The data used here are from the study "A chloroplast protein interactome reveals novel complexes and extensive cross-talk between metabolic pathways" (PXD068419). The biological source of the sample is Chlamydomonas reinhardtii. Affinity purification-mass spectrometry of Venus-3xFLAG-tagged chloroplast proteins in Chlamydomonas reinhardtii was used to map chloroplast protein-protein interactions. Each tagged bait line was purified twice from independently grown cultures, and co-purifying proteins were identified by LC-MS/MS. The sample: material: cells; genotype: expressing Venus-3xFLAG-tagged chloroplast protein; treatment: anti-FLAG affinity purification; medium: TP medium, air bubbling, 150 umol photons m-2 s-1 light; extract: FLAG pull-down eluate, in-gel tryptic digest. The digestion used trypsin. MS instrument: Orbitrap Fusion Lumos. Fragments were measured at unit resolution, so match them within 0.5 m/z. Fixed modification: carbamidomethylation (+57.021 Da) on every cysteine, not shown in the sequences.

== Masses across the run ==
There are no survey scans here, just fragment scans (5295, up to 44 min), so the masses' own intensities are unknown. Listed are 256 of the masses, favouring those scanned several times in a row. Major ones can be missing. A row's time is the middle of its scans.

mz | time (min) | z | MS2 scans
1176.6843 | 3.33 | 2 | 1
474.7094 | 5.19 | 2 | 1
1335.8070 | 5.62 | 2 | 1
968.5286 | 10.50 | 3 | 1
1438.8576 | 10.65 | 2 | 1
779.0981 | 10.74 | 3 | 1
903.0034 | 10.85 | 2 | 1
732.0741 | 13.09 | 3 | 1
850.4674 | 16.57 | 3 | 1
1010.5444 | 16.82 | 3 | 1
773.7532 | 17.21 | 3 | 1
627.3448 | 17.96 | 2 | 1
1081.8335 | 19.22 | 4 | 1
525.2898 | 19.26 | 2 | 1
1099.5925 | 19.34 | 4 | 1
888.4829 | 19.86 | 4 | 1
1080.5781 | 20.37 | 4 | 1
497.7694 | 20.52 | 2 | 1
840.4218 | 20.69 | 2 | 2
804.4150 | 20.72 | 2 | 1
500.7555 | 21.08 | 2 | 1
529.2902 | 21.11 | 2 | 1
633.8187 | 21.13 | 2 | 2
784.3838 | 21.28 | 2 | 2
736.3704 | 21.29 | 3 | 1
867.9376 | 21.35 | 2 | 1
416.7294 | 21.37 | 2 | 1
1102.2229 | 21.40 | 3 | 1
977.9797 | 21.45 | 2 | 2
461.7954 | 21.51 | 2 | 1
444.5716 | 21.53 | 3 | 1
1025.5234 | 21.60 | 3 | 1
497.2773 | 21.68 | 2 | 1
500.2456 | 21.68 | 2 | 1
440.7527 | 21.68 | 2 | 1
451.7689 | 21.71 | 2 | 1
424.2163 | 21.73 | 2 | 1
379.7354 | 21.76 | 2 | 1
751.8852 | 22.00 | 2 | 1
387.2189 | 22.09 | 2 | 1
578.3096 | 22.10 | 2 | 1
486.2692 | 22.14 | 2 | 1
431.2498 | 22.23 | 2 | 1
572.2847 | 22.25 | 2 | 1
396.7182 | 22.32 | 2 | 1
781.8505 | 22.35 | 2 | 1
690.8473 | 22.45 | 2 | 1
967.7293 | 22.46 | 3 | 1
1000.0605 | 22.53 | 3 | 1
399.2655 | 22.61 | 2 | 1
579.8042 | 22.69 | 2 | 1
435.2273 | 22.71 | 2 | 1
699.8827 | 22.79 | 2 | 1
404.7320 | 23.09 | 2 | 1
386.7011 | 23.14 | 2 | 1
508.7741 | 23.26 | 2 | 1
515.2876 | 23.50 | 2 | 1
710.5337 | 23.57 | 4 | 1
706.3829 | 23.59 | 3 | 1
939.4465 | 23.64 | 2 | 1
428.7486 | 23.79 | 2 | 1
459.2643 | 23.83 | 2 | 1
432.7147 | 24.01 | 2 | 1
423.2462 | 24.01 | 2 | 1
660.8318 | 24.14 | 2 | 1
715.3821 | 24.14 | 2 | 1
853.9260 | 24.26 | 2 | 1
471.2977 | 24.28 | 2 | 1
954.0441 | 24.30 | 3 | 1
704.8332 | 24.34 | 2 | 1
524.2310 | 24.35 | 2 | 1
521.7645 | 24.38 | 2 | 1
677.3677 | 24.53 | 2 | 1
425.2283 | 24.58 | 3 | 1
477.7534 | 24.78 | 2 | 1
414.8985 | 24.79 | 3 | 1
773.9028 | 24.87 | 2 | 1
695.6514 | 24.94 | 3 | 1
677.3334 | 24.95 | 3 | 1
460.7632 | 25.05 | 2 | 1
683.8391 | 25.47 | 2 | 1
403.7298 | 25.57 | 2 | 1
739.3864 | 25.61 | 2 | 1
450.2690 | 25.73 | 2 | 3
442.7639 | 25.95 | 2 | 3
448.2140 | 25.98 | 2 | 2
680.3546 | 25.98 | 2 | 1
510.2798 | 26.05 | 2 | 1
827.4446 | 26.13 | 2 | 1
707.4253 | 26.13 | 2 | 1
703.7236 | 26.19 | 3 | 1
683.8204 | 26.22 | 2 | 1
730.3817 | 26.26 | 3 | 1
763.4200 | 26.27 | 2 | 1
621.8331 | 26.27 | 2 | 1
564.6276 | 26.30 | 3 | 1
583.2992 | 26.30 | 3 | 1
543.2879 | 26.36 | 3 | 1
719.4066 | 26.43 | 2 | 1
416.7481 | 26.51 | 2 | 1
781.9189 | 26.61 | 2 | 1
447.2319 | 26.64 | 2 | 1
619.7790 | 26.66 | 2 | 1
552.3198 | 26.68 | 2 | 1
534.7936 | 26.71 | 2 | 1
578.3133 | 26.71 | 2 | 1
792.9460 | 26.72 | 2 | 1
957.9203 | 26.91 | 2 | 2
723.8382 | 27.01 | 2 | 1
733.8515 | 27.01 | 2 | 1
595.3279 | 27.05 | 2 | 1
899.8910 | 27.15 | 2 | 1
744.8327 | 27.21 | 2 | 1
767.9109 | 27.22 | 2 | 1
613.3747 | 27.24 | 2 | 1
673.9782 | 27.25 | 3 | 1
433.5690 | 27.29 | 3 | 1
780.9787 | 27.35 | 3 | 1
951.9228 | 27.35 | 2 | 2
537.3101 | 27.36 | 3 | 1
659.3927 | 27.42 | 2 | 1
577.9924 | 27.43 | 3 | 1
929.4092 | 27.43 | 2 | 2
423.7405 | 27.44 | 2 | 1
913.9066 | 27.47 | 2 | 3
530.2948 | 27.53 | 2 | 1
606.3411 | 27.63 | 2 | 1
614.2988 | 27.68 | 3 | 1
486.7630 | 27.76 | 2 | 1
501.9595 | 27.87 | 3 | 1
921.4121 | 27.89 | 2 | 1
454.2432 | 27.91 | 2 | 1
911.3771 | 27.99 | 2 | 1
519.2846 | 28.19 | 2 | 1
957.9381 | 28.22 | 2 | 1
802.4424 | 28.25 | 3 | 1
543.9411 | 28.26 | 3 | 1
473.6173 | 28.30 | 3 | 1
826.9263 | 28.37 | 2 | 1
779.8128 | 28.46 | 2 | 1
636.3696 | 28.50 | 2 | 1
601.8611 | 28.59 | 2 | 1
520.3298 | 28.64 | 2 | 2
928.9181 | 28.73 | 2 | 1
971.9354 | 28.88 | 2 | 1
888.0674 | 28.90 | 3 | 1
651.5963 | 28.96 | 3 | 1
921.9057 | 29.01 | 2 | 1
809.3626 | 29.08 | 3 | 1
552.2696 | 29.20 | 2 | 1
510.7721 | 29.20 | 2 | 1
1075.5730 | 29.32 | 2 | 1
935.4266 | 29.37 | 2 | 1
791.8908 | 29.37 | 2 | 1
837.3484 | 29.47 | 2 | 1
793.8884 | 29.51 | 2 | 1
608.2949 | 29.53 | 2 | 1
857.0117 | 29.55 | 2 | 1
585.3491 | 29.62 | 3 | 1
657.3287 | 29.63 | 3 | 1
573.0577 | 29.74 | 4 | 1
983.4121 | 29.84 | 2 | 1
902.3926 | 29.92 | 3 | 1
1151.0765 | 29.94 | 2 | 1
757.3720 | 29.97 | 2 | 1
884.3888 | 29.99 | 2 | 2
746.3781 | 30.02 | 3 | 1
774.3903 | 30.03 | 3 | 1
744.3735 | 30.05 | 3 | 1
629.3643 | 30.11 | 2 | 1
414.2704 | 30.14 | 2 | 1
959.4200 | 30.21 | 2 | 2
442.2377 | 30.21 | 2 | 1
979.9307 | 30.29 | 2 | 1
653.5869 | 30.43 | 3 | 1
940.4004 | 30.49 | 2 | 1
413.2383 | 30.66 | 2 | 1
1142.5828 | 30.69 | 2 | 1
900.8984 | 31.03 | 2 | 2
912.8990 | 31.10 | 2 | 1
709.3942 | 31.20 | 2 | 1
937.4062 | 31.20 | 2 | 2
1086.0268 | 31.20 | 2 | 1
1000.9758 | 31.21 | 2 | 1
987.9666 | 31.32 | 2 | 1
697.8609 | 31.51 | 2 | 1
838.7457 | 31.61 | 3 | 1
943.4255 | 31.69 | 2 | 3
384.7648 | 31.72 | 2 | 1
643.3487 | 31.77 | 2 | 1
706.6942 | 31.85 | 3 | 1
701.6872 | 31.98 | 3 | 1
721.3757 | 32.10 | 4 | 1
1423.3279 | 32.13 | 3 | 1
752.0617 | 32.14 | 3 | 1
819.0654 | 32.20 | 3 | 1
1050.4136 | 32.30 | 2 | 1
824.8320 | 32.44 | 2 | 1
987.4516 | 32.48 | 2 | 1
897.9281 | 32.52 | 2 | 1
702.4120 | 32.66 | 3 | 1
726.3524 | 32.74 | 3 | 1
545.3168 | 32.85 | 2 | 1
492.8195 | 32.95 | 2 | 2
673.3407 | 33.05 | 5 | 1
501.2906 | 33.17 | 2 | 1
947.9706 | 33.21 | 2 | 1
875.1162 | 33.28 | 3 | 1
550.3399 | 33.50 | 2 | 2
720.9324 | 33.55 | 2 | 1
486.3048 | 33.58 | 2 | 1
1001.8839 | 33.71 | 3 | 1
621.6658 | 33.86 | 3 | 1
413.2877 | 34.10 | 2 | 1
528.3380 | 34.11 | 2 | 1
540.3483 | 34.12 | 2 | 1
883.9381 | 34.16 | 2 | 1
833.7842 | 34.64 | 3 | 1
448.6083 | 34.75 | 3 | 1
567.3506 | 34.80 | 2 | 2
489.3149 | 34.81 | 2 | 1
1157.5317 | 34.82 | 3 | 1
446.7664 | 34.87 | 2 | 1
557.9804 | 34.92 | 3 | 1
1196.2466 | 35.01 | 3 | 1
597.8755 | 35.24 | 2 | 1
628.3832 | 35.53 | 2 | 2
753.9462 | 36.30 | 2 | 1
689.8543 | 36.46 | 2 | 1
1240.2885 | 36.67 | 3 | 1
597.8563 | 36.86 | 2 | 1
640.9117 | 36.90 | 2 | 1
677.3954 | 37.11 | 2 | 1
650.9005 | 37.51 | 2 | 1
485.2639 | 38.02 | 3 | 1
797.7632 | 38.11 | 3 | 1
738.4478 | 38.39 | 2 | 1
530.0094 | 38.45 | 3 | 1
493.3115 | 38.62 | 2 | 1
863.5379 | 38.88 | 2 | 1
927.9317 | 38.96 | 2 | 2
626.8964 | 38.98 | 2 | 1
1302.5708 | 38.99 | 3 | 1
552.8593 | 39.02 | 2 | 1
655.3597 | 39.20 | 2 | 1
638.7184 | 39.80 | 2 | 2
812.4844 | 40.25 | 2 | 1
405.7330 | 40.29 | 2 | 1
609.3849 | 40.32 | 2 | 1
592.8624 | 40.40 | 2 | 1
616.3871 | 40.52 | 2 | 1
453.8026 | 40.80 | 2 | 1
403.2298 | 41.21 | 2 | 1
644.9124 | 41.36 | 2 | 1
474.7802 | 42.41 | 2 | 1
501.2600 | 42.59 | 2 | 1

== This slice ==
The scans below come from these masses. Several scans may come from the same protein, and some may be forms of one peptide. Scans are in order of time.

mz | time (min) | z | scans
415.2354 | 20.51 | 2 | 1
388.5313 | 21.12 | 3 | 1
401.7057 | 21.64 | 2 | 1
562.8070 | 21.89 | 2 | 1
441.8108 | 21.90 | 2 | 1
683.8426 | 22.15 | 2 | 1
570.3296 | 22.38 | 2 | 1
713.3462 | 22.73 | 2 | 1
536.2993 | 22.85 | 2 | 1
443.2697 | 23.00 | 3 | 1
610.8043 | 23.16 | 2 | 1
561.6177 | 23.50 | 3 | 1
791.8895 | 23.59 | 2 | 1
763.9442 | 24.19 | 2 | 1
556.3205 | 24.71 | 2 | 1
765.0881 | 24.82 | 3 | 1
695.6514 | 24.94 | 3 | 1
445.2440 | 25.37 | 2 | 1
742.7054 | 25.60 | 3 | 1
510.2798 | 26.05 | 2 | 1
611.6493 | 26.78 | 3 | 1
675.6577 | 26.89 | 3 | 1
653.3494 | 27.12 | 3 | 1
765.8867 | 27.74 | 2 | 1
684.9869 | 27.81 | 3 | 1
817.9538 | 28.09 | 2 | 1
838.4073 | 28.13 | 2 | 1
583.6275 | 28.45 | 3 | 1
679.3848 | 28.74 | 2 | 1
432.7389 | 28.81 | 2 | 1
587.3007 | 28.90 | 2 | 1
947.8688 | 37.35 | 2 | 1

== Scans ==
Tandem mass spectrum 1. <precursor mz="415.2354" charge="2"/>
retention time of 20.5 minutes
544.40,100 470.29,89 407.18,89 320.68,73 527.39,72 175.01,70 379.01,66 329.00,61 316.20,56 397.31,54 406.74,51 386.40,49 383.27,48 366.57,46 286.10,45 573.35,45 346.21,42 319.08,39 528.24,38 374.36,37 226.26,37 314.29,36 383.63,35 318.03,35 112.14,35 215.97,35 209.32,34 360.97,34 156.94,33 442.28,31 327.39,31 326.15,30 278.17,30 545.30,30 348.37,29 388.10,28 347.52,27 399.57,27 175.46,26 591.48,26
Proposed peptides:
#1 RELAGQR - 0.90
Annotated peaks: {"y(5)": 544.40, "b(4)": 470.29, "b(5)": 527.39, "y(1)": 175.01, "b(2)": 286.10, "y(5) iso1": 545.30}

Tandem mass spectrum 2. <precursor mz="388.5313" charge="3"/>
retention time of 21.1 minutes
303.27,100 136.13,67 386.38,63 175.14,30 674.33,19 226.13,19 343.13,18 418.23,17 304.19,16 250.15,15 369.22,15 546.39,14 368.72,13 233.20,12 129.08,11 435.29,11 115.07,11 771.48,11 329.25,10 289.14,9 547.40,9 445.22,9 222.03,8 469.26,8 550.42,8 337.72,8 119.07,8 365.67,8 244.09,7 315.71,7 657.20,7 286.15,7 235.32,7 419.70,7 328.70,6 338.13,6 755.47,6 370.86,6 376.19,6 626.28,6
Proposed peptides:
#1 NYDPQKDKR - 0.95
Annotated peaks: {"y(2)": 303.27, "imm Y": 136.13, "y(6)++": 386.38, "y(1)": 175.14, "y(5)": 674.33, "y(3)": 418.23, "a(2)": 250.15, "y(4)": 546.39, "y(6)": 771.48, "y(5)++": 337.72, "y(2)-NH3": 286.15, "y(5)-H2O++": 328.70, "b(3)-NH3": 376.19}

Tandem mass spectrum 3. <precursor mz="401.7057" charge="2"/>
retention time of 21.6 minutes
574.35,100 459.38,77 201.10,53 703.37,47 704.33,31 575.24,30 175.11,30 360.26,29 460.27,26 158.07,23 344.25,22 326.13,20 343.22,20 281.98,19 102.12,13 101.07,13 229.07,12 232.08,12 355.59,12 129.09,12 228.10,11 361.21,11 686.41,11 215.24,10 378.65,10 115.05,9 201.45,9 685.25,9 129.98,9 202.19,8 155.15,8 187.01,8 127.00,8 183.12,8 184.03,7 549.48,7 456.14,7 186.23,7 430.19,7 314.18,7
Proposed peptides:
#1 VEDVQGR - 0.99
Annotated peaks: {"y(5)": 574.35, "y(4)": 459.38, "a(2)": 201.10, "y(6)": 703.37, "y(5) iso1": 575.24, "y(1)": 175.11, "y(3)": 360.26, "y(4) iso1": 460.27, "y(1)-NH3": 158.07, "b(3)": 344.25, "b(3)-H2O": 326.13, "y(3)-NH3 or y(6)-H2O++": 343.22, "b(2)": 229.07, "y(2)": 232.08, "y(6)-NH3": 686.41, "y(2)-NH3": 215.24}

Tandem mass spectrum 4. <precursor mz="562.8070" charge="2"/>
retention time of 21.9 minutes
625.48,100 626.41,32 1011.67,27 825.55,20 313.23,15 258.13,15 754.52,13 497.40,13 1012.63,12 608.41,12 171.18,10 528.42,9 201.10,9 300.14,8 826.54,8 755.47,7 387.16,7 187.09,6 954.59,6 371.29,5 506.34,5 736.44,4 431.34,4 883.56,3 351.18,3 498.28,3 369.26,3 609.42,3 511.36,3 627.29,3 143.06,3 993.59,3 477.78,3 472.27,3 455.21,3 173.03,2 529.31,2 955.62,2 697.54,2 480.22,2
Proposed peptides:
#1 IGEAEPPRQK - 0.99
Annotated peaks: {"y(5)": 625.48, "y(5) iso1": 626.41, "y(9)": 1011.67, "y(7)": 825.55, "y(5)++": 313.23, "y(6)": 754.52, "y(9)-H2O++": 497.40, "y(9) iso1": 1012.63, "y(5)-NH3": 608.41, "b(2)": 171.18, "y(4)": 528.42, "b(3)": 300.14, "y(7) iso1": 826.54, "y(6) iso1": 755.47, "y(8)": 954.59, "b(4)": 371.29, "y(9)++": 506.34, "y(6)-H2O": 736.44, "y(3)": 431.34, "y(5)-NH3 iso1": 609.42, "y(4)-NH3": 511.36, "a(2)": 143.06, "y(9)-H2O": 993.59, "y(8)++": 477.78, "a(5)": 472.27, "y(4) iso1": 529.31, "y(8) iso1": 955.62}

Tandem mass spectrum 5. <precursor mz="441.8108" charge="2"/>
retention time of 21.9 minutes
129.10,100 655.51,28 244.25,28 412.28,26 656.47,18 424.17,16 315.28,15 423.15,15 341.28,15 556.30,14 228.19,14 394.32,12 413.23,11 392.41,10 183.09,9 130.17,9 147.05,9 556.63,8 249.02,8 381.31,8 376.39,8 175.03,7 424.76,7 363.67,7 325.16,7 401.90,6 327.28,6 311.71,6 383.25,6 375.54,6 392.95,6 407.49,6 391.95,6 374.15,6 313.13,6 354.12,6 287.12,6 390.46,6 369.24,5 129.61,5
Proposed peptides:
#1 VKVLKAPK - 0.90
Annotated peaks: {"y(1)-H2O": 129.10, "y(6)": 655.51, "y(2)": 244.25, "y(3)": 315.28, "y(5)": 556.30, "b(2)": 228.19, "y(7)++": 392.41, "y(1)": 147.05, "b(3)": 327.28}

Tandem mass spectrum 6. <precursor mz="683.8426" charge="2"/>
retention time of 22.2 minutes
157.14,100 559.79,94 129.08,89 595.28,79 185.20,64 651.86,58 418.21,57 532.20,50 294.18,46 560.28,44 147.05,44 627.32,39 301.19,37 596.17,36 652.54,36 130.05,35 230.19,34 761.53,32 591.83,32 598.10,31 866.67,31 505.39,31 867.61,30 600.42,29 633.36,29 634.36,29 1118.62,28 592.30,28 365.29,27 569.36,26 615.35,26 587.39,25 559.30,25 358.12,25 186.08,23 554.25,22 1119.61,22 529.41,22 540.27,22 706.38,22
Proposed peptides:
#1 IAGGQDKQGFAM[+15.9949]K - 0.99
Annotated peaks: {"a(2)": 157.14, "y(1)-H2O": 129.08, "b(2)": 185.20, "y(2)": 294.18, "y(1)": 147.05, "y(12)++": 627.32, "y(11)++": 591.83, "y(3)": 365.29, "y(5)": 569.36, "y(10)-H2O++": 554.25}

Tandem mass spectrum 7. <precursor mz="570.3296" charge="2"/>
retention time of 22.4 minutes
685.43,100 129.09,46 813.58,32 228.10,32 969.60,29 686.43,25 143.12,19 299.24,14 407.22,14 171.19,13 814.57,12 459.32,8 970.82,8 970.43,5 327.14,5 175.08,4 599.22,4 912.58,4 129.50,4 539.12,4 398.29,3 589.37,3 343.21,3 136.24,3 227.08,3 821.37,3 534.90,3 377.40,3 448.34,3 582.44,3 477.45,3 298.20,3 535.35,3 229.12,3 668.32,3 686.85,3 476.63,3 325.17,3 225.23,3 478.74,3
Proposed peptides:
#1 AVGVKPEAVNR - 0.99
Annotated peaks: {"y(6)": 685.43, "y(7)": 813.58, "b(3)": 228.10, "y(9)": 969.60, "y(6) iso1": 686.43, "a(2)": 143.12, "a(4)": 299.24, "y(7)++": 407.22, "b(2)": 171.19, "y(7) iso1": 814.57, "y(4)": 459.32, "y(9) iso1": 970.43, "b(4)": 327.14, "y(1)": 175.08, "y(8)": 912.58, "y(7)-H2O++": 398.29, "y(6)++": 343.21, "y(10)++": 534.90, "b(6)-NH3": 535.35, "y(6)-NH3": 668.32}

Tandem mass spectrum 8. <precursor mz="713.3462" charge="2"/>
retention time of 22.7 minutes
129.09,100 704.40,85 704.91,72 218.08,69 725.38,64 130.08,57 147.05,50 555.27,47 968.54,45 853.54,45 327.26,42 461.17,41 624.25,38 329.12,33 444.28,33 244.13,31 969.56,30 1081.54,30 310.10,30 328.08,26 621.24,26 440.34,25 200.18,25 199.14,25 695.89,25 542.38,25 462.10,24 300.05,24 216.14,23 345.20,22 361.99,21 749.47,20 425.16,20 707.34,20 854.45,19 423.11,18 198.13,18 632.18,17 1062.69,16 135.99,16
Proposed peptides:
#1 QSELDKTYNEAK - 0.99
Annotated peaks: {"y(1)-H2O": 129.09, "precursor-H2O++": 704.40, "y(2)": 218.08, "y(6)": 725.38, "y(1)": 147.05, "b(5)-H2O": 555.27, "y(8)": 968.54, "y(7)": 853.54, "y(4)": 461.17, "y(5)": 624.25, "y(3)-H2O": 329.12, "y(8) iso1": 969.56, "y(9)": 1081.54, "y(2)-H2O": 200.18, "b(2)-NH3": 199.14, "b(2)": 216.14, "b(3)": 345.20, "y(6)-H2O": 707.34, "y(7) iso1": 854.45, "b(2)-H2O": 198.13, "imm Y": 135.99}

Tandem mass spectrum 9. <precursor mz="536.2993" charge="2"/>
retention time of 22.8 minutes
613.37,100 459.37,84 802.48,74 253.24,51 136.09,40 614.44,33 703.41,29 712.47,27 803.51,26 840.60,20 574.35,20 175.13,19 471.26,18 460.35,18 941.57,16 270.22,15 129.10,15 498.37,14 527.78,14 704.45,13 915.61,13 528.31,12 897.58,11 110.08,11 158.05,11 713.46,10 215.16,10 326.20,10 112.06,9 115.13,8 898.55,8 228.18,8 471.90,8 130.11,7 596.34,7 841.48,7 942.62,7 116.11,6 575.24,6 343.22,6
Compared with scan 3, the neutral mass is about 269.19 Da heavier. The peaks in common include that scan's y(1), y(4), y(5) and y(6). Moved by the same mass: scan 3's b(2) to 498.37 (b(4) here), b(3) to 613.37 (b(5) here).
Proposed peptides:
#1 LRVEDVQGR - 0.99
Annotated peaks: {"b(5)": 613.37, "y(4)": 459.37, "y(7)": 802.48, "b(2)-NH3": 253.24, "b(5) iso1": 614.44, "y(6)": 703.41, "b(6)": 712.47, "y(7) iso1": 803.51, "b(7)": 840.60, "y(5)": 574.35, "y(1)": 175.13, "y(4) iso1": 460.35, "y(8)-NH3": 941.57, "b(2)": 270.22, "b(4)": 498.37, "y(6) iso1": 704.45, "b(8)": 897.58, "b(6) iso1": 713.46, "y(2)-NH3": 215.16, "b(5)-NH3": 596.34, "b(7) iso1": 841.48, "y(8)-NH3 iso1": 942.62, "y(5) iso1": 575.24}

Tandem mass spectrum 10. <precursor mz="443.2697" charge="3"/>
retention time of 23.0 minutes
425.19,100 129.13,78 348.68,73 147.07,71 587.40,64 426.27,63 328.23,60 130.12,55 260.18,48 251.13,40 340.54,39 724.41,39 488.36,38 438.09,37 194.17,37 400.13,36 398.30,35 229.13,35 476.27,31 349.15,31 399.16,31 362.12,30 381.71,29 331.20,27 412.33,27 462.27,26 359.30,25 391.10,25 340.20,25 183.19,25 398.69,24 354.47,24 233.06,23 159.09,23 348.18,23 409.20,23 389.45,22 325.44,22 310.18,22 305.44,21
Proposed peptides:
#1 QKKEQVVEVLK - 0.99
Annotated peaks: {"y(1)-H2O or b(2)++": 129.13, "y(1)": 147.07, "y(5)": 587.40, "y(2)": 260.18, "y(4)": 488.36, "a(2)": 229.13, "y(3)": 359.30}

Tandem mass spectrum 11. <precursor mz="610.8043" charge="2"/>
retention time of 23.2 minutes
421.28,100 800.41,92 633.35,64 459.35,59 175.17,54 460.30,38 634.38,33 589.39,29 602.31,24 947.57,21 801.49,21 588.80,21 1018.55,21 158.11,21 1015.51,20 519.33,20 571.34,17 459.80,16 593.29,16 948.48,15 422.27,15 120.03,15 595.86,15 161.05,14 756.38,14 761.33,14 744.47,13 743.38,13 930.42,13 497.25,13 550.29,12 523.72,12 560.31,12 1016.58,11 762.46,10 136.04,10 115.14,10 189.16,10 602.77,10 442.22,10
Proposed peptides:
#1 TSDRQPDFVR - 0.99
Annotated peaks: {"y(3)": 421.28, "b(7)": 800.41, "y(5)": 633.35, "y(7)++": 459.35, "y(1)": 175.17, "y(5) iso1": 634.38, "b(8)": 947.57, "b(7) iso1": 801.49, "a(9)": 1018.55, "y(1)-NH3": 158.11, "y(8)-NH3": 1015.51, "y(4)-NH3": 519.33, "b(5)-NH3": 571.34, "b(8) iso1": 948.48, "y(3) iso1": 422.27, "imm F": 120.03, "a(2)": 161.05, "y(6)": 761.33, "y(6)-H2O": 743.38, "b(8)-NH3": 930.42, "y(9)++ or a(5)": 560.31, "y(8)-NH3 iso1": 1016.58, "b(2)": 189.16, "b(4)-H2O": 442.22}

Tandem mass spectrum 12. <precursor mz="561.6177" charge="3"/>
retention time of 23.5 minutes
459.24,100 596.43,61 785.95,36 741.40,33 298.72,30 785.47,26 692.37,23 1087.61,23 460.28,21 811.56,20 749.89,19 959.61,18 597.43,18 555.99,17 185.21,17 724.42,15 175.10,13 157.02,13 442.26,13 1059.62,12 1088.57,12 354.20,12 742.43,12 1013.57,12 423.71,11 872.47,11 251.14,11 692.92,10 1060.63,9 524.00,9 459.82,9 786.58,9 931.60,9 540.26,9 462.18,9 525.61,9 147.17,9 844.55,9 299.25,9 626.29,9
Proposed peptides:
#1 LADDRVAMSQHGLNR - 0.99
Annotated peaks: {"y(4)": 459.24, "y(5)": 596.43, "b(7)": 741.40, "y(5)++": 298.72, "y(14)++": 785.47, "y(12)++": 692.37, "b(10)": 1087.61, "y(7)": 811.56, "y(13)++": 749.89, "b(9)": 959.61, "y(5) iso1": 597.43, "precursor-H2O+++": 555.99, "b(2)": 185.21, "y(6)": 724.42, "y(1)": 175.10, "b(10) iso1": 1088.57, "b(7) iso1": 742.43, "y(9)": 1013.57, "y(11)+++": 423.71, "b(8)": 872.47, "y(14)+++": 524.00, "y(12)+++": 462.18}

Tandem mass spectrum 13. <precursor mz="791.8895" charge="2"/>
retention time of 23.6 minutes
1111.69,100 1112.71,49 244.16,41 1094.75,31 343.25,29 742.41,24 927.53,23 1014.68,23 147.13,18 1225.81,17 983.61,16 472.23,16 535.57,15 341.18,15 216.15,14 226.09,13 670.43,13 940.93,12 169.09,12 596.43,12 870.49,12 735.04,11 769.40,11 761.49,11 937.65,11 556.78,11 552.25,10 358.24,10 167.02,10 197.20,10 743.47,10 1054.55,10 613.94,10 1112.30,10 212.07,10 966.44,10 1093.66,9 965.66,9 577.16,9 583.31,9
Proposed peptides:
#1 NENNPSGQGRWPVK - 0.99
Annotated peaks: {"y(10)": 1111.69, "b(2)": 244.16, "y(3)": 343.25, "y(6)": 742.41, "y(8)": 927.53, "y(9)": 1014.68, "y(1)": 147.13, "y(11)": 1225.81, "b(4)": 472.23, "b(3)-NH3": 341.18, "a(2)": 216.15, "b(2)-H2O": 226.09, "y(12)++": 670.43, "y(7)": 870.49, "y(13)++": 735.04, "b(5)-NH3": 552.25, "b(3)": 358.24, "y(6) iso1": 743.47, "b(10)": 1054.55, "y(10)-H2O": 1093.66}

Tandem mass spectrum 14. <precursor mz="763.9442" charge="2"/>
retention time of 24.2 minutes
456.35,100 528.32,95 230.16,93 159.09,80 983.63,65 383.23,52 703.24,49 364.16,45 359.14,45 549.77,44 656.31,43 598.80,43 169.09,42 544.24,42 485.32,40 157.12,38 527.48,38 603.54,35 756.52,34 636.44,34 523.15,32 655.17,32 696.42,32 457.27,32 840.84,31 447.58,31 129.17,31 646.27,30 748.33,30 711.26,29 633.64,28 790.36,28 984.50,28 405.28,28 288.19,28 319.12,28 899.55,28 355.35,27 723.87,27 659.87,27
Proposed peptides:
#1 SVTKKPDLSDPVLK - 0.90
Annotated peaks: {"y(4)": 456.35, "a(2)": 159.09, "y(9)": 983.63, "y(3)": 359.14, "b(2)-H2O": 169.09, "b(5)": 544.24, "b(7)": 756.52, "y(4) iso1": 457.27, "y(1)-H2O": 129.17, "y(9) iso1": 984.50, "b(3)": 288.19}

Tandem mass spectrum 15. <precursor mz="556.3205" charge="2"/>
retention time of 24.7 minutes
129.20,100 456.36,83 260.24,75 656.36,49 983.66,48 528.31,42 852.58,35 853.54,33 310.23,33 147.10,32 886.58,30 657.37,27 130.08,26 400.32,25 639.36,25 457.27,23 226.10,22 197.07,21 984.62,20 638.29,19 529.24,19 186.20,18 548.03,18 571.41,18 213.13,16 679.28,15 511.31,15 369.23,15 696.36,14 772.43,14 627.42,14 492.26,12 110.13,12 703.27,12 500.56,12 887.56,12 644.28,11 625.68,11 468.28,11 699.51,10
Proposed peptides:
#1 KPDLSDPVLK - 0.99
Annotated peaks: {"y(1)-H2O": 129.20, "y(4)": 456.36, "y(2)": 260.24, "b(6)": 656.36, "y(9)": 983.66, "b(8)": 852.58, "y(1)": 147.10, "y(8)": 886.58, "b(6) iso1": 657.37, "b(6)-NH3": 639.36, "y(4) iso1": 457.27, "b(2)": 226.10, "y(9) iso1": 984.62, "b(6)-H2O": 638.29, "y(5)": 571.41, "y(9)++": 492.26, "y(8) iso1": 887.56}

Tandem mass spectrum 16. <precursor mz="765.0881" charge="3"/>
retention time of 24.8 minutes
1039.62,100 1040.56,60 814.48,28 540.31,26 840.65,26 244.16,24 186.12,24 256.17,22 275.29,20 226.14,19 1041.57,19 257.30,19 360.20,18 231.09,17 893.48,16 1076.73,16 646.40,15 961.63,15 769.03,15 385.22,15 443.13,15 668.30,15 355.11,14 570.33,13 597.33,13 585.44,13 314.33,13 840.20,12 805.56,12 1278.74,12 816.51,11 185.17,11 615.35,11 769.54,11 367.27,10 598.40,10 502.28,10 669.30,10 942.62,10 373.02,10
Proposed peptides:
#1 AATEELAALAGKKPGAPAAGGADKK - 0.99
Annotated peaks: {"y(12)": 1039.62, "y(12) iso1": 1040.56, "y(9)": 814.48, "b(3)": 244.16, "y(2)": 275.29, "b(3)-H2O": 226.14, "y(4)++": 231.09, "y(7)": 646.40, "y(17)++": 769.03, "b(4)-H2O": 355.11, "b(6)-H2O": 597.33, "y(19)++": 840.20, "y(14)-NH3": 1278.74, "b(6)": 615.35, "b(5)": 502.28, "y(11)": 942.62}

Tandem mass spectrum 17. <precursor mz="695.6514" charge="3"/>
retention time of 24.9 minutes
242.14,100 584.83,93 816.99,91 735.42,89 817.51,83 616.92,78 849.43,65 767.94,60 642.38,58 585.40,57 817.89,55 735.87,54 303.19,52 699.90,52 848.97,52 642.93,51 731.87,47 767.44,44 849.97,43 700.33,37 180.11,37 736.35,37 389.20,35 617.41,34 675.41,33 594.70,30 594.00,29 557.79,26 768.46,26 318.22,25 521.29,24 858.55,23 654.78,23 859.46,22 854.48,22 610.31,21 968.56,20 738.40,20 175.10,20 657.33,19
Proposed peptides:
#1 AGLM[+15.9949]YADDTPVEAM[+15.9949]REQR - 0.99
Annotated peaks: {"b(3)": 242.14, "y(5)": 735.42, "y(10)++": 616.92, "y(2)": 303.19, "y(14)++": 848.97, "y(12)++": 731.87, "y(13)++": 767.44, "b(4)": 389.20, "b(7)": 738.40, "y(1)": 175.10}

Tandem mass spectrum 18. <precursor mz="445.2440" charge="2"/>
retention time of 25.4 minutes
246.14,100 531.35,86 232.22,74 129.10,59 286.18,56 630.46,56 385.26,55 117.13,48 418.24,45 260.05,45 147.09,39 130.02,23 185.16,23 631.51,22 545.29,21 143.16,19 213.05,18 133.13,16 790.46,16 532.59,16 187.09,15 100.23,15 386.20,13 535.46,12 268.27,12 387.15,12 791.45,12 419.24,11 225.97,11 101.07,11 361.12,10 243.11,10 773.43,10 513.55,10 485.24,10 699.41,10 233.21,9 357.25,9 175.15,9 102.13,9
Proposed peptides:
#1 VCVLGDVK - 0.99
Annotated peaks: {"y(2)": 246.14, "y(5)": 531.35, "a(2)": 232.22, "y(1)-H2O": 129.10, "y(6)": 630.46, "y(4)": 418.24, "b(2)": 260.05, "y(1)": 147.09, "y(6) iso1": 631.51, "y(7)": 790.46, "y(4) iso1": 419.24, "y(3)": 361.12, "y(7)-NH3": 773.43}

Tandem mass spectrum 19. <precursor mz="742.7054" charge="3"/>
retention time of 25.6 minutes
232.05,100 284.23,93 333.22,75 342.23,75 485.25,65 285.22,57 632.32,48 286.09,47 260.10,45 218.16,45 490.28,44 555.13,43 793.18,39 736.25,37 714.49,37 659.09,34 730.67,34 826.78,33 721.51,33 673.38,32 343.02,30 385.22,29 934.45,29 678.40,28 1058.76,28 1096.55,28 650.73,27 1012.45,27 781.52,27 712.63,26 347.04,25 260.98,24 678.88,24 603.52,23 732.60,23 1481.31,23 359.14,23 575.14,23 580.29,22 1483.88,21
Proposed peptides:
#1 VCVLGDVKHCEQAGAIGVDAK - 0.90
Annotated peaks: {"a(2)": 232.05, "y(3)": 333.22, "b(18)+++": 632.32, "b(2)": 260.10, "y(2)": 218.16, "y(7)": 673.38, "y(18)++": 934.45, "y(13)++": 678.40, "y(11)": 1058.76, "y(19)-H2O+++ or y(19)-NH3+++": 650.73, "b(3)": 359.14, "y(14)": 1483.88}

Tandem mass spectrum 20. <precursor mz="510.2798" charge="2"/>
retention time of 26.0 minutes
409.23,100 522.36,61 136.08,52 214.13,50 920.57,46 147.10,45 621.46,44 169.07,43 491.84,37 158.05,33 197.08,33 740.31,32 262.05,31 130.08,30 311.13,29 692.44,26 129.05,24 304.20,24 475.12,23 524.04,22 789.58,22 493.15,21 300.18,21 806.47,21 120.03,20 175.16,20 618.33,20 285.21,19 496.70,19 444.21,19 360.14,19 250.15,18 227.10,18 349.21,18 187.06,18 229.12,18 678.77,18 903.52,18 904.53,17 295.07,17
Proposed peptides:
#1 VNNAVLFDK - 0.99
Annotated peaks: {"y(3)": 409.23, "y(4)": 522.36, "b(2)": 214.13, "y(8)": 920.57, "y(1)": 147.10, "y(5)": 621.46, "b(2)-NH3": 197.08, "y(2) or y(4)++": 262.05, "y(1)-NH3": 130.08, "b(3)-NH3": 311.13, "y(6)": 692.44, "y(1)-H2O": 129.05, "a(3)": 300.18, "y(7)": 806.47, "imm F": 120.03, "y(8)-NH3": 903.52}

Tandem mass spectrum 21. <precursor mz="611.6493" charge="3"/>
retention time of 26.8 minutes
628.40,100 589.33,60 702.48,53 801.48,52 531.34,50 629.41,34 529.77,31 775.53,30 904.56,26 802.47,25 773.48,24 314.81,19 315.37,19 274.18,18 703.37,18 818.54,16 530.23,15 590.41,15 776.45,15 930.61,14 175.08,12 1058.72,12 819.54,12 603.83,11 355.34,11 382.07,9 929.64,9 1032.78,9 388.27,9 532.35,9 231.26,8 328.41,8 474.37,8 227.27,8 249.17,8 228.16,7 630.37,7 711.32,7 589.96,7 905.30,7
Proposed peptides:
#1 MGREDIVKEFPGAEVR - 0.99
Annotated peaks: {"y(6)": 628.40, "b(5)": 589.33, "b(6)": 702.48, "b(7)": 801.48, "y(5)": 531.34, "y(6) iso1": 629.41, "b(9)++": 529.77, "y(7)": 775.53, "y(8)": 904.56, "b(7) iso1": 802.47, "a(7)": 773.48, "y(6)++": 314.81, "y(2)": 274.18, "b(6) iso1": 703.37, "y(7) iso1": 776.45, "y(1)": 175.08, "b(9)": 1058.72, "b(8)": 929.64, "y(9)": 1032.78, "y(7)++": 388.27, "y(5) iso1": 532.35}

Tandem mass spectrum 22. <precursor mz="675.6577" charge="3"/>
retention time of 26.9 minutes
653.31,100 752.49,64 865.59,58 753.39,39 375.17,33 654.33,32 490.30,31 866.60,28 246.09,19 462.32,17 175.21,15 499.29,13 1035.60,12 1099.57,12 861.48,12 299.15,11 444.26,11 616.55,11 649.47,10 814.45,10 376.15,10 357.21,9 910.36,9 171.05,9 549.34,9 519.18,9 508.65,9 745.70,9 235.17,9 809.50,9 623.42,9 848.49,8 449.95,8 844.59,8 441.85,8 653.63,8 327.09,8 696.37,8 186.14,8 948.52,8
Proposed peptides:
#1 IGKYYATESM[+15.9949]LVYDEAR - 0.99
Annotated peaks: {"y(5)": 653.31, "y(6)": 752.49, "y(7)": 865.59, "y(6) iso1": 753.39, "y(3)": 375.17, "y(4)": 490.30, "y(7) iso1": 866.60, "y(2)": 246.09, "b(4)": 462.32, "y(1)": 175.21, "y(9)": 1099.57, "b(3)": 299.15, "b(4)-H2O": 444.26, "y(3) iso1": 376.15, "y(3)-H2O": 357.21, "b(2)": 171.05, "y(7)-NH3": 848.49, "y(5)++": 327.09, "b(6)": 696.37}

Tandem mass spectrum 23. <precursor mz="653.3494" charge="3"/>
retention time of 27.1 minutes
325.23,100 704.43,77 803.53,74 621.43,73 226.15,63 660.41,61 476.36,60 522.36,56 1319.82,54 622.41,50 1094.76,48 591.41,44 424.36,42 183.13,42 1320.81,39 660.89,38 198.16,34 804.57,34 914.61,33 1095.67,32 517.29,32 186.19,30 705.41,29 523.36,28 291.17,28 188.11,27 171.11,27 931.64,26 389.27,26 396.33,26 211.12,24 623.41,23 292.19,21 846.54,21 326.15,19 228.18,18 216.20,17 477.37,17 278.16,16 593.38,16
Proposed peptides:
#1 QSPINVPQYQVLDGKGSK - 0.99
Annotated peaks: {"y(7)": 704.43, "y(8)": 803.53, "b(6)-H2O": 621.43, "y(12)++": 660.41, "y(5)": 476.36, "b(5)-H2O": 522.36, "y(12)": 1319.82, "y(10)": 1094.76, "y(6)": 591.41, "y(12) iso1": 1320.81, "b(2)-H2O": 198.16, "y(8) iso1": 804.57, "y(10) iso1": 1095.67, "y(7) iso1": 705.41, "y(3)": 291.17, "a(2)": 188.11, "y(9)": 931.64, "b(8)-H2O": 846.54, "b(2)": 216.20, "y(5) iso1": 477.37}

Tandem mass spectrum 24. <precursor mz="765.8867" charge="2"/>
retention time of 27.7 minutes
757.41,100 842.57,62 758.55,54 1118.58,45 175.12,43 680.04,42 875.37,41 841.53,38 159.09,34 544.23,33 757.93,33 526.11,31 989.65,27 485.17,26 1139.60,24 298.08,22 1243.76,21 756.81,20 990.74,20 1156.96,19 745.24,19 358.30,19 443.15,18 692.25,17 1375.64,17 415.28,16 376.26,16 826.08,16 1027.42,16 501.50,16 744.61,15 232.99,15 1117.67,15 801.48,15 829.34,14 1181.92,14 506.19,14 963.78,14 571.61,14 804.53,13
Proposed peptides:
#1 RGAEELANWESLR - 0.99
Annotated peaks: {"y(1)": 175.12, "y(7)": 875.37, "b(8)": 841.53, "imm W": 159.09, "b(10)-NH3": 1139.60, "b(11)": 1243.76, "precursor-H2O++": 756.81, "y(3)-NH3": 358.30, "b(9)": 1027.42, "y(9)": 1117.67, "y(6)": 804.53}

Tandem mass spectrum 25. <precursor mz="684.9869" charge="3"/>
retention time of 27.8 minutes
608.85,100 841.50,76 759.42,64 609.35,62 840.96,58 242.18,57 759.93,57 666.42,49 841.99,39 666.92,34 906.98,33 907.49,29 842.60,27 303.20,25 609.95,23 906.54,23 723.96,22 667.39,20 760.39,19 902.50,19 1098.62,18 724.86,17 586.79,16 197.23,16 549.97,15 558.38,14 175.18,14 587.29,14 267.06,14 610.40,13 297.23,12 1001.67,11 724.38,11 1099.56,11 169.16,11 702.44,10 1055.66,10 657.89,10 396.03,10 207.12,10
Compared with scan 17, the neutral mass is about 31.99 Da lighter. The peaks in common include that scan's b(3), y(1) and y(2).
Proposed peptides:
#1 AGLMYADDTPVEAMREQR - 0.99
Annotated peaks: {"y(10)++": 608.85, "y(13)++": 759.42, "y(14)++": 840.96, "b(3)": 242.18, "y(11)++": 666.42, "y(2)": 303.20, "y(15)++": 906.54, "y(12)++": 723.96, "y(7)-NH3": 902.50, "y(9)++": 558.38, "y(1)": 175.18, "y(6)++": 396.03}

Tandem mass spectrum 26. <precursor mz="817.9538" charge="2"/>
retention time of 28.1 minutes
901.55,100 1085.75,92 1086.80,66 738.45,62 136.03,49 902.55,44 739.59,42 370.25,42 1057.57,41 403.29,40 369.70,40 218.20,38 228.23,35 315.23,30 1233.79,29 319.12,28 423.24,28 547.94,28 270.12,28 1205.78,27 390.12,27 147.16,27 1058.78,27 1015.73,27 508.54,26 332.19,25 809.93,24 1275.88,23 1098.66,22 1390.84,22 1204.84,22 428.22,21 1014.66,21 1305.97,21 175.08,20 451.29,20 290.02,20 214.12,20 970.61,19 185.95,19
Proposed peptides:
#1 AAARPVTAYIAFANAK - 0.99
Annotated peaks: {"b(9)": 901.55, "b(11)": 1085.75, "b(11) iso1": 1086.80, "b(8)": 738.45, "imm Y": 136.03, "b(9) iso1": 902.55, "b(4)": 370.25, "y(4)": 403.29, "b(8)++": 369.70, "y(2)": 218.20, "y(3)-NH3": 315.23, "y(1)": 147.16, "y(3)": 332.19, "precursor-NH3++": 809.93, "b(10)": 1014.66, "b(9)++": 451.29, "b(3)": 214.12}

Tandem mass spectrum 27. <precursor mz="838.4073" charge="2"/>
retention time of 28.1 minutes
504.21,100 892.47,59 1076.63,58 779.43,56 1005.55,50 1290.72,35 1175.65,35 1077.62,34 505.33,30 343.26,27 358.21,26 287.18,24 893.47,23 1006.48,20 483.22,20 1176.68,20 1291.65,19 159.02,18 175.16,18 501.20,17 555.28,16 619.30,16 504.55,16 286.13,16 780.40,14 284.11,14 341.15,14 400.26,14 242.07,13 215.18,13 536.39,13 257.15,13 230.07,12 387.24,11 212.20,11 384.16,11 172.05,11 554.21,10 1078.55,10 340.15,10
Proposed peptides:
#1 TGAGVDVALICDGSGAGR - 0.99
Annotated peaks: {"y(6)": 504.21, "y(9)": 892.47, "y(11)": 1076.63, "y(8)": 779.43, "y(10)": 1005.55, "y(13)": 1290.72, "y(12)": 1175.65, "y(11) iso1": 1077.62, "y(4)-NH3": 343.26, "a(5)": 358.21, "b(4)": 287.18, "y(9) iso1": 893.47, "y(10) iso1": 1006.48, "b(6)-H2O": 483.22, "y(12) iso1": 1176.68, "y(13) iso1": 1291.65, "b(2)": 159.02, "y(1)": 175.16, "b(6)": 501.20, "y(7)": 619.30, "y(3)-NH3": 286.13, "y(8) iso1": 780.40, "y(2)-NH3": 215.18, "b(3)": 230.07, "b(3)-H2O": 212.20}

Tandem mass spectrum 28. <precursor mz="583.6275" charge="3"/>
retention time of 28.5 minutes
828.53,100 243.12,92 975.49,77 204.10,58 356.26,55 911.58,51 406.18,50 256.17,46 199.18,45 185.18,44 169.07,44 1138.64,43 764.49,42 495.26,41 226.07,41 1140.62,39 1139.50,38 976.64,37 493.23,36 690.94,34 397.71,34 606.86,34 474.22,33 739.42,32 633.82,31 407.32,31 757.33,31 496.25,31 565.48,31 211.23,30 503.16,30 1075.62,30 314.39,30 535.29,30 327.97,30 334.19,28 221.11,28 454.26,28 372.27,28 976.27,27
Proposed peptides:
#1 AALLNQYFADM[+15.9949]YKGK - 0.99
Annotated peaks: {"y(7)": 828.53, "y(8)": 975.49, "y(2)": 204.10, "b(3)": 256.17, "y(9)": 1138.64, "y(4)": 495.26, "y(9) iso1": 1139.50, "y(11)++": 690.94, "y(10)++": 633.82, "y(6)": 757.33}

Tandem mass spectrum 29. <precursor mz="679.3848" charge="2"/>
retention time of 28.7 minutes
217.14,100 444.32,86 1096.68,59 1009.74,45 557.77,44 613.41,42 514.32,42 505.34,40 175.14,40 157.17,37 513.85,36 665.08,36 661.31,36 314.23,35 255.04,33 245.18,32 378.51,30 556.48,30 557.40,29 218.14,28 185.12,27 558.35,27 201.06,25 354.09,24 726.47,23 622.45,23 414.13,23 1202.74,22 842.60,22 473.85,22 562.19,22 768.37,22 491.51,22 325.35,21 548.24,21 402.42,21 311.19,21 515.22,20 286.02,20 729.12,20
Proposed peptides:
#1 MISPSVLADRLR - 0.99
Annotated peaks: {"a(2)": 217.14, "y(3)": 444.32, "y(10)++": 557.77, "y(1)": 175.14, "y(1)-H2O": 157.17, "y(9)++": 513.85, "b(3)-H2O": 314.23, "b(2)": 245.18, "y(6)-NH3": 726.47, "y(7)": 842.60}

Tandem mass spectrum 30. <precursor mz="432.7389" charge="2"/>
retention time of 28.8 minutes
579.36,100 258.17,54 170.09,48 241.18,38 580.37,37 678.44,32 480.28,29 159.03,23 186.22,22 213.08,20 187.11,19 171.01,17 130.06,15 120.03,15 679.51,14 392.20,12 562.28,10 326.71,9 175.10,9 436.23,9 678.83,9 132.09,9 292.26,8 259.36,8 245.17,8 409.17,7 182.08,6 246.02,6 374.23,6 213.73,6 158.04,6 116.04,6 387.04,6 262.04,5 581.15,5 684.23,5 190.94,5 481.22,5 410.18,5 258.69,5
Proposed peptides:
#1 WVVAFSR - 0.99
Annotated peaks: {"y(5)": 579.36, "a(2)": 258.17, "y(5) iso1": 580.37, "y(6)": 678.44, "y(4)": 480.28, "imm F": 120.03, "y(3)-NH3": 392.20, "y(5)-NH3": 562.28, "y(1)": 175.10, "y(2)-NH3": 245.17, "y(3)": 409.17, "y(1)-NH3": 158.04, "y(2)": 262.04, "y(4) iso1": 481.22}

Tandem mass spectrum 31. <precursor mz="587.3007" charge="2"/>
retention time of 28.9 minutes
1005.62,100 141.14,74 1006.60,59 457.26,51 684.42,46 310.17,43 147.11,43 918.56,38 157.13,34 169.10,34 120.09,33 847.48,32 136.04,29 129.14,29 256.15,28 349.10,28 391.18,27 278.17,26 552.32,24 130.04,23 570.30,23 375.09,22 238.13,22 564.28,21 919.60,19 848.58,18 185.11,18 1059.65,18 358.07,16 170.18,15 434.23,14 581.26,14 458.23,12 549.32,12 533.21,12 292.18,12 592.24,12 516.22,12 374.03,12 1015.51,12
Proposed peptides:
#1 APSAYNLFYK - 0.99
Annotated peaks: {"y(8)": 1005.62, "a(2)": 141.14, "y(8) iso1": 1006.60, "y(3)": 457.26, "y(5)": 684.42, "y(2)": 310.17, "y(1)": 147.11, "y(7)": 918.56, "b(2)": 169.10, "imm F": 120.09, "y(6)": 847.48, "imm Y": 136.04, "y(1)-H2O": 129.14, "b(3)": 256.15, "y(4)-H2O": 552.32, "y(4)": 570.30, "b(3)-H2O": 238.13, "y(7) iso1": 919.60, "y(6) iso1": 848.58, "y(3) iso1": 458.23, "y(2)-H2O": 292.18}

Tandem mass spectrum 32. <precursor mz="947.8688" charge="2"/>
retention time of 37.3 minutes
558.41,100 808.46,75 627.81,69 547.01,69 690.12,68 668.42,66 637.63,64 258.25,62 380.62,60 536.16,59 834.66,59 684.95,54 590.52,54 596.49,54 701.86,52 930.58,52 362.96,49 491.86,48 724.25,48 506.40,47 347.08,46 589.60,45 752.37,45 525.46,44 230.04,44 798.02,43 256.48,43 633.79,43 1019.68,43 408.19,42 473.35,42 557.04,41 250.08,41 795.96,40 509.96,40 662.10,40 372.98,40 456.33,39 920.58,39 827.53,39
Proposed peptides: not identified

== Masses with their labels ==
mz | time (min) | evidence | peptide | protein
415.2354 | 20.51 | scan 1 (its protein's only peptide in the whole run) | RELAGQR | MPN domain-containing protein (A0A2K3DXF9) (rests on one peptide)
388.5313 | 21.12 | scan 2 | NYDPQKDKR | Ribosomal protein (A8I4T2)
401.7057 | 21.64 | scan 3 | VEDVQGR | CHLREDRAFT_168484
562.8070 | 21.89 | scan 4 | IGEAEPPRQK | Pherophorin domain-containing protein (A0A2K3DMI5)
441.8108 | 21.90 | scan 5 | VKVLKAPK | CHLREDRAFT_168484
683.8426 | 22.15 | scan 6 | IAGGQDKQGFAM[+15.9949]K | 40S ribosomal protein S6 (A8J1G8)
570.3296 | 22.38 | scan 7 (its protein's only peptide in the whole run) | AVGVKPEAVNR | Uncharacterized protein (A8HR79) (rests on one peptide)
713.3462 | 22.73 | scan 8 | QSELDKTYNEAK | ATPF2
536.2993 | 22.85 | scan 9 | LRVEDVQGR | CHLREDRAFT_168484
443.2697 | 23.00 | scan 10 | QKKEQVVEVLK | Uncharacterized protein (A8HVP7)
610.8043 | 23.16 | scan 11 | TSDRQPDFVR | RB38
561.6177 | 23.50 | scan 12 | LADDRVAMSQHGLNR | Large ribosomal subunit protein uL6 alpha-beta domain-containing protein (A8J503)
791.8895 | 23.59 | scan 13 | NENNPSGQGRWPVK | Uncharacterized protein (A8HS59)
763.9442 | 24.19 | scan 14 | SVTKKPDLSDPVLK | petD
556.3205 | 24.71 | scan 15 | KPDLSDPVLK | petD
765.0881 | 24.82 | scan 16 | AATEELAALAGKKPGAPAAGGADKK | glutamate--tRNA ligase (A8JF35)
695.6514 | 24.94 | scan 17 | AGLM[+15.9949]YADDTPVEAM[+15.9949]REQR | glutamate--tRNA ligase (A8JF35)
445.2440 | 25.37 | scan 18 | VCVLGDVK | Ribosomal protein (A8I4T2)
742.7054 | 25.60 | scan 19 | VCVLGDVKHCEQAGAIGVDAK | Ribosomal protein (A8I4T2)
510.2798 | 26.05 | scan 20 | VNNAVLFDK | 40S ribosomal protein S25 (A8IZ36)
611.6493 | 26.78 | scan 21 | MGREDIVKEFPGAEVR | Divinyl chlorophyllide a 8-vinyl-reductase, chloroplastic (A8HMQ3)
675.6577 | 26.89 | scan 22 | IGKYYATESM[+15.9949]LVYDEAR | Divinyl chlorophyllide a 8-vinyl-reductase, chloroplastic (A8HMQ3)
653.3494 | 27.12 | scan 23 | QSPINVPQYQVLDGKGSK | CAH1
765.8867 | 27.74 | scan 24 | RGAEELANWESLR | RB38
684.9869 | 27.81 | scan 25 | AGLMYADDTPVEAMREQR | glutamate--tRNA ligase (A8JF35)
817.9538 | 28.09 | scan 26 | AAARPVTAYIAFANAK | HMG box domain-containing protein (A8J3F0)
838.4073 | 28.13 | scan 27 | TGAGVDVALICDGSGAGR | Thylakoid membrane protein (A8JF87)
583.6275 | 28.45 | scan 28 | AALLNQYFADM[+15.9949]YKGK | glutamate--tRNA ligase (A8JF35)
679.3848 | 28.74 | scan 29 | MISPSVLADRLR | 40S ribosomal protein S25 (A8IZ36)
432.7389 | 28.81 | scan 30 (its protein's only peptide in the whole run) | WVVAFSR | Uncharacterized protein (A0A2K3CTQ2) (rests on one peptide)
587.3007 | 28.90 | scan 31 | APSAYNLFYK | HMG box domain-containing protein (A8J3F0)
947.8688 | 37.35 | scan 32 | unlabelled | -

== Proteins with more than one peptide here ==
- Scans 2, 18 and 19: 3 peptides of Ribosomal protein (CHLRE_02g101350v5, A8I4T2). These scans cover residues 39-47 and 64-84 of its 214 residues.
- Scans 3, 5 and 9: 3 peptides of Small ribosomal subunit protein eS1 (CHLREDRAFT_168484, A8HS48). These scans cover residues 86-94 and 215-222 of its 259 residues.
- Scans 11 and 24: 2 peptides of 38 kDa RNA-binding protein (RB38, Q6EMK7). These scans cover residues 159-168 and 225-237 of its 382 residues.
- Scans 14 and 15: 2 peptides of Cytochrome b6-f complex subunit 4 (petD, P23230). These scans cover residues 2-15 of its 160 residues.
- Scans 16, 17, 25 and 28: 3 peptides of glutamate--tRNA ligase (CHLRE_11g467547v5, A8JF35). These scans cover residues 162-186, 253-267 and 322-339 of its 763 residues.
- Scans 20 and 29: 2 peptides of 40S ribosomal protein S25 (CHLRE_08g382500v5, A8IZ36). These scans cover residues 36-44 and 59-70 of its 107 residues.
- Scans 21 and 22: 2 peptides of Divinyl chlorophyllide a 8-vinyl-reductase, chloroplastic (CHLRE_01g042800v5, A8HMQ3). These scans cover residues 125-140 and 357-373 of its 415 residues.
- Scans 26 and 31: 2 peptides of HMG box domain-containing protein (CHLRE_16g672300v5, A8J3F0). These scans cover residues 65-74 and 135-150 of its 206 residues.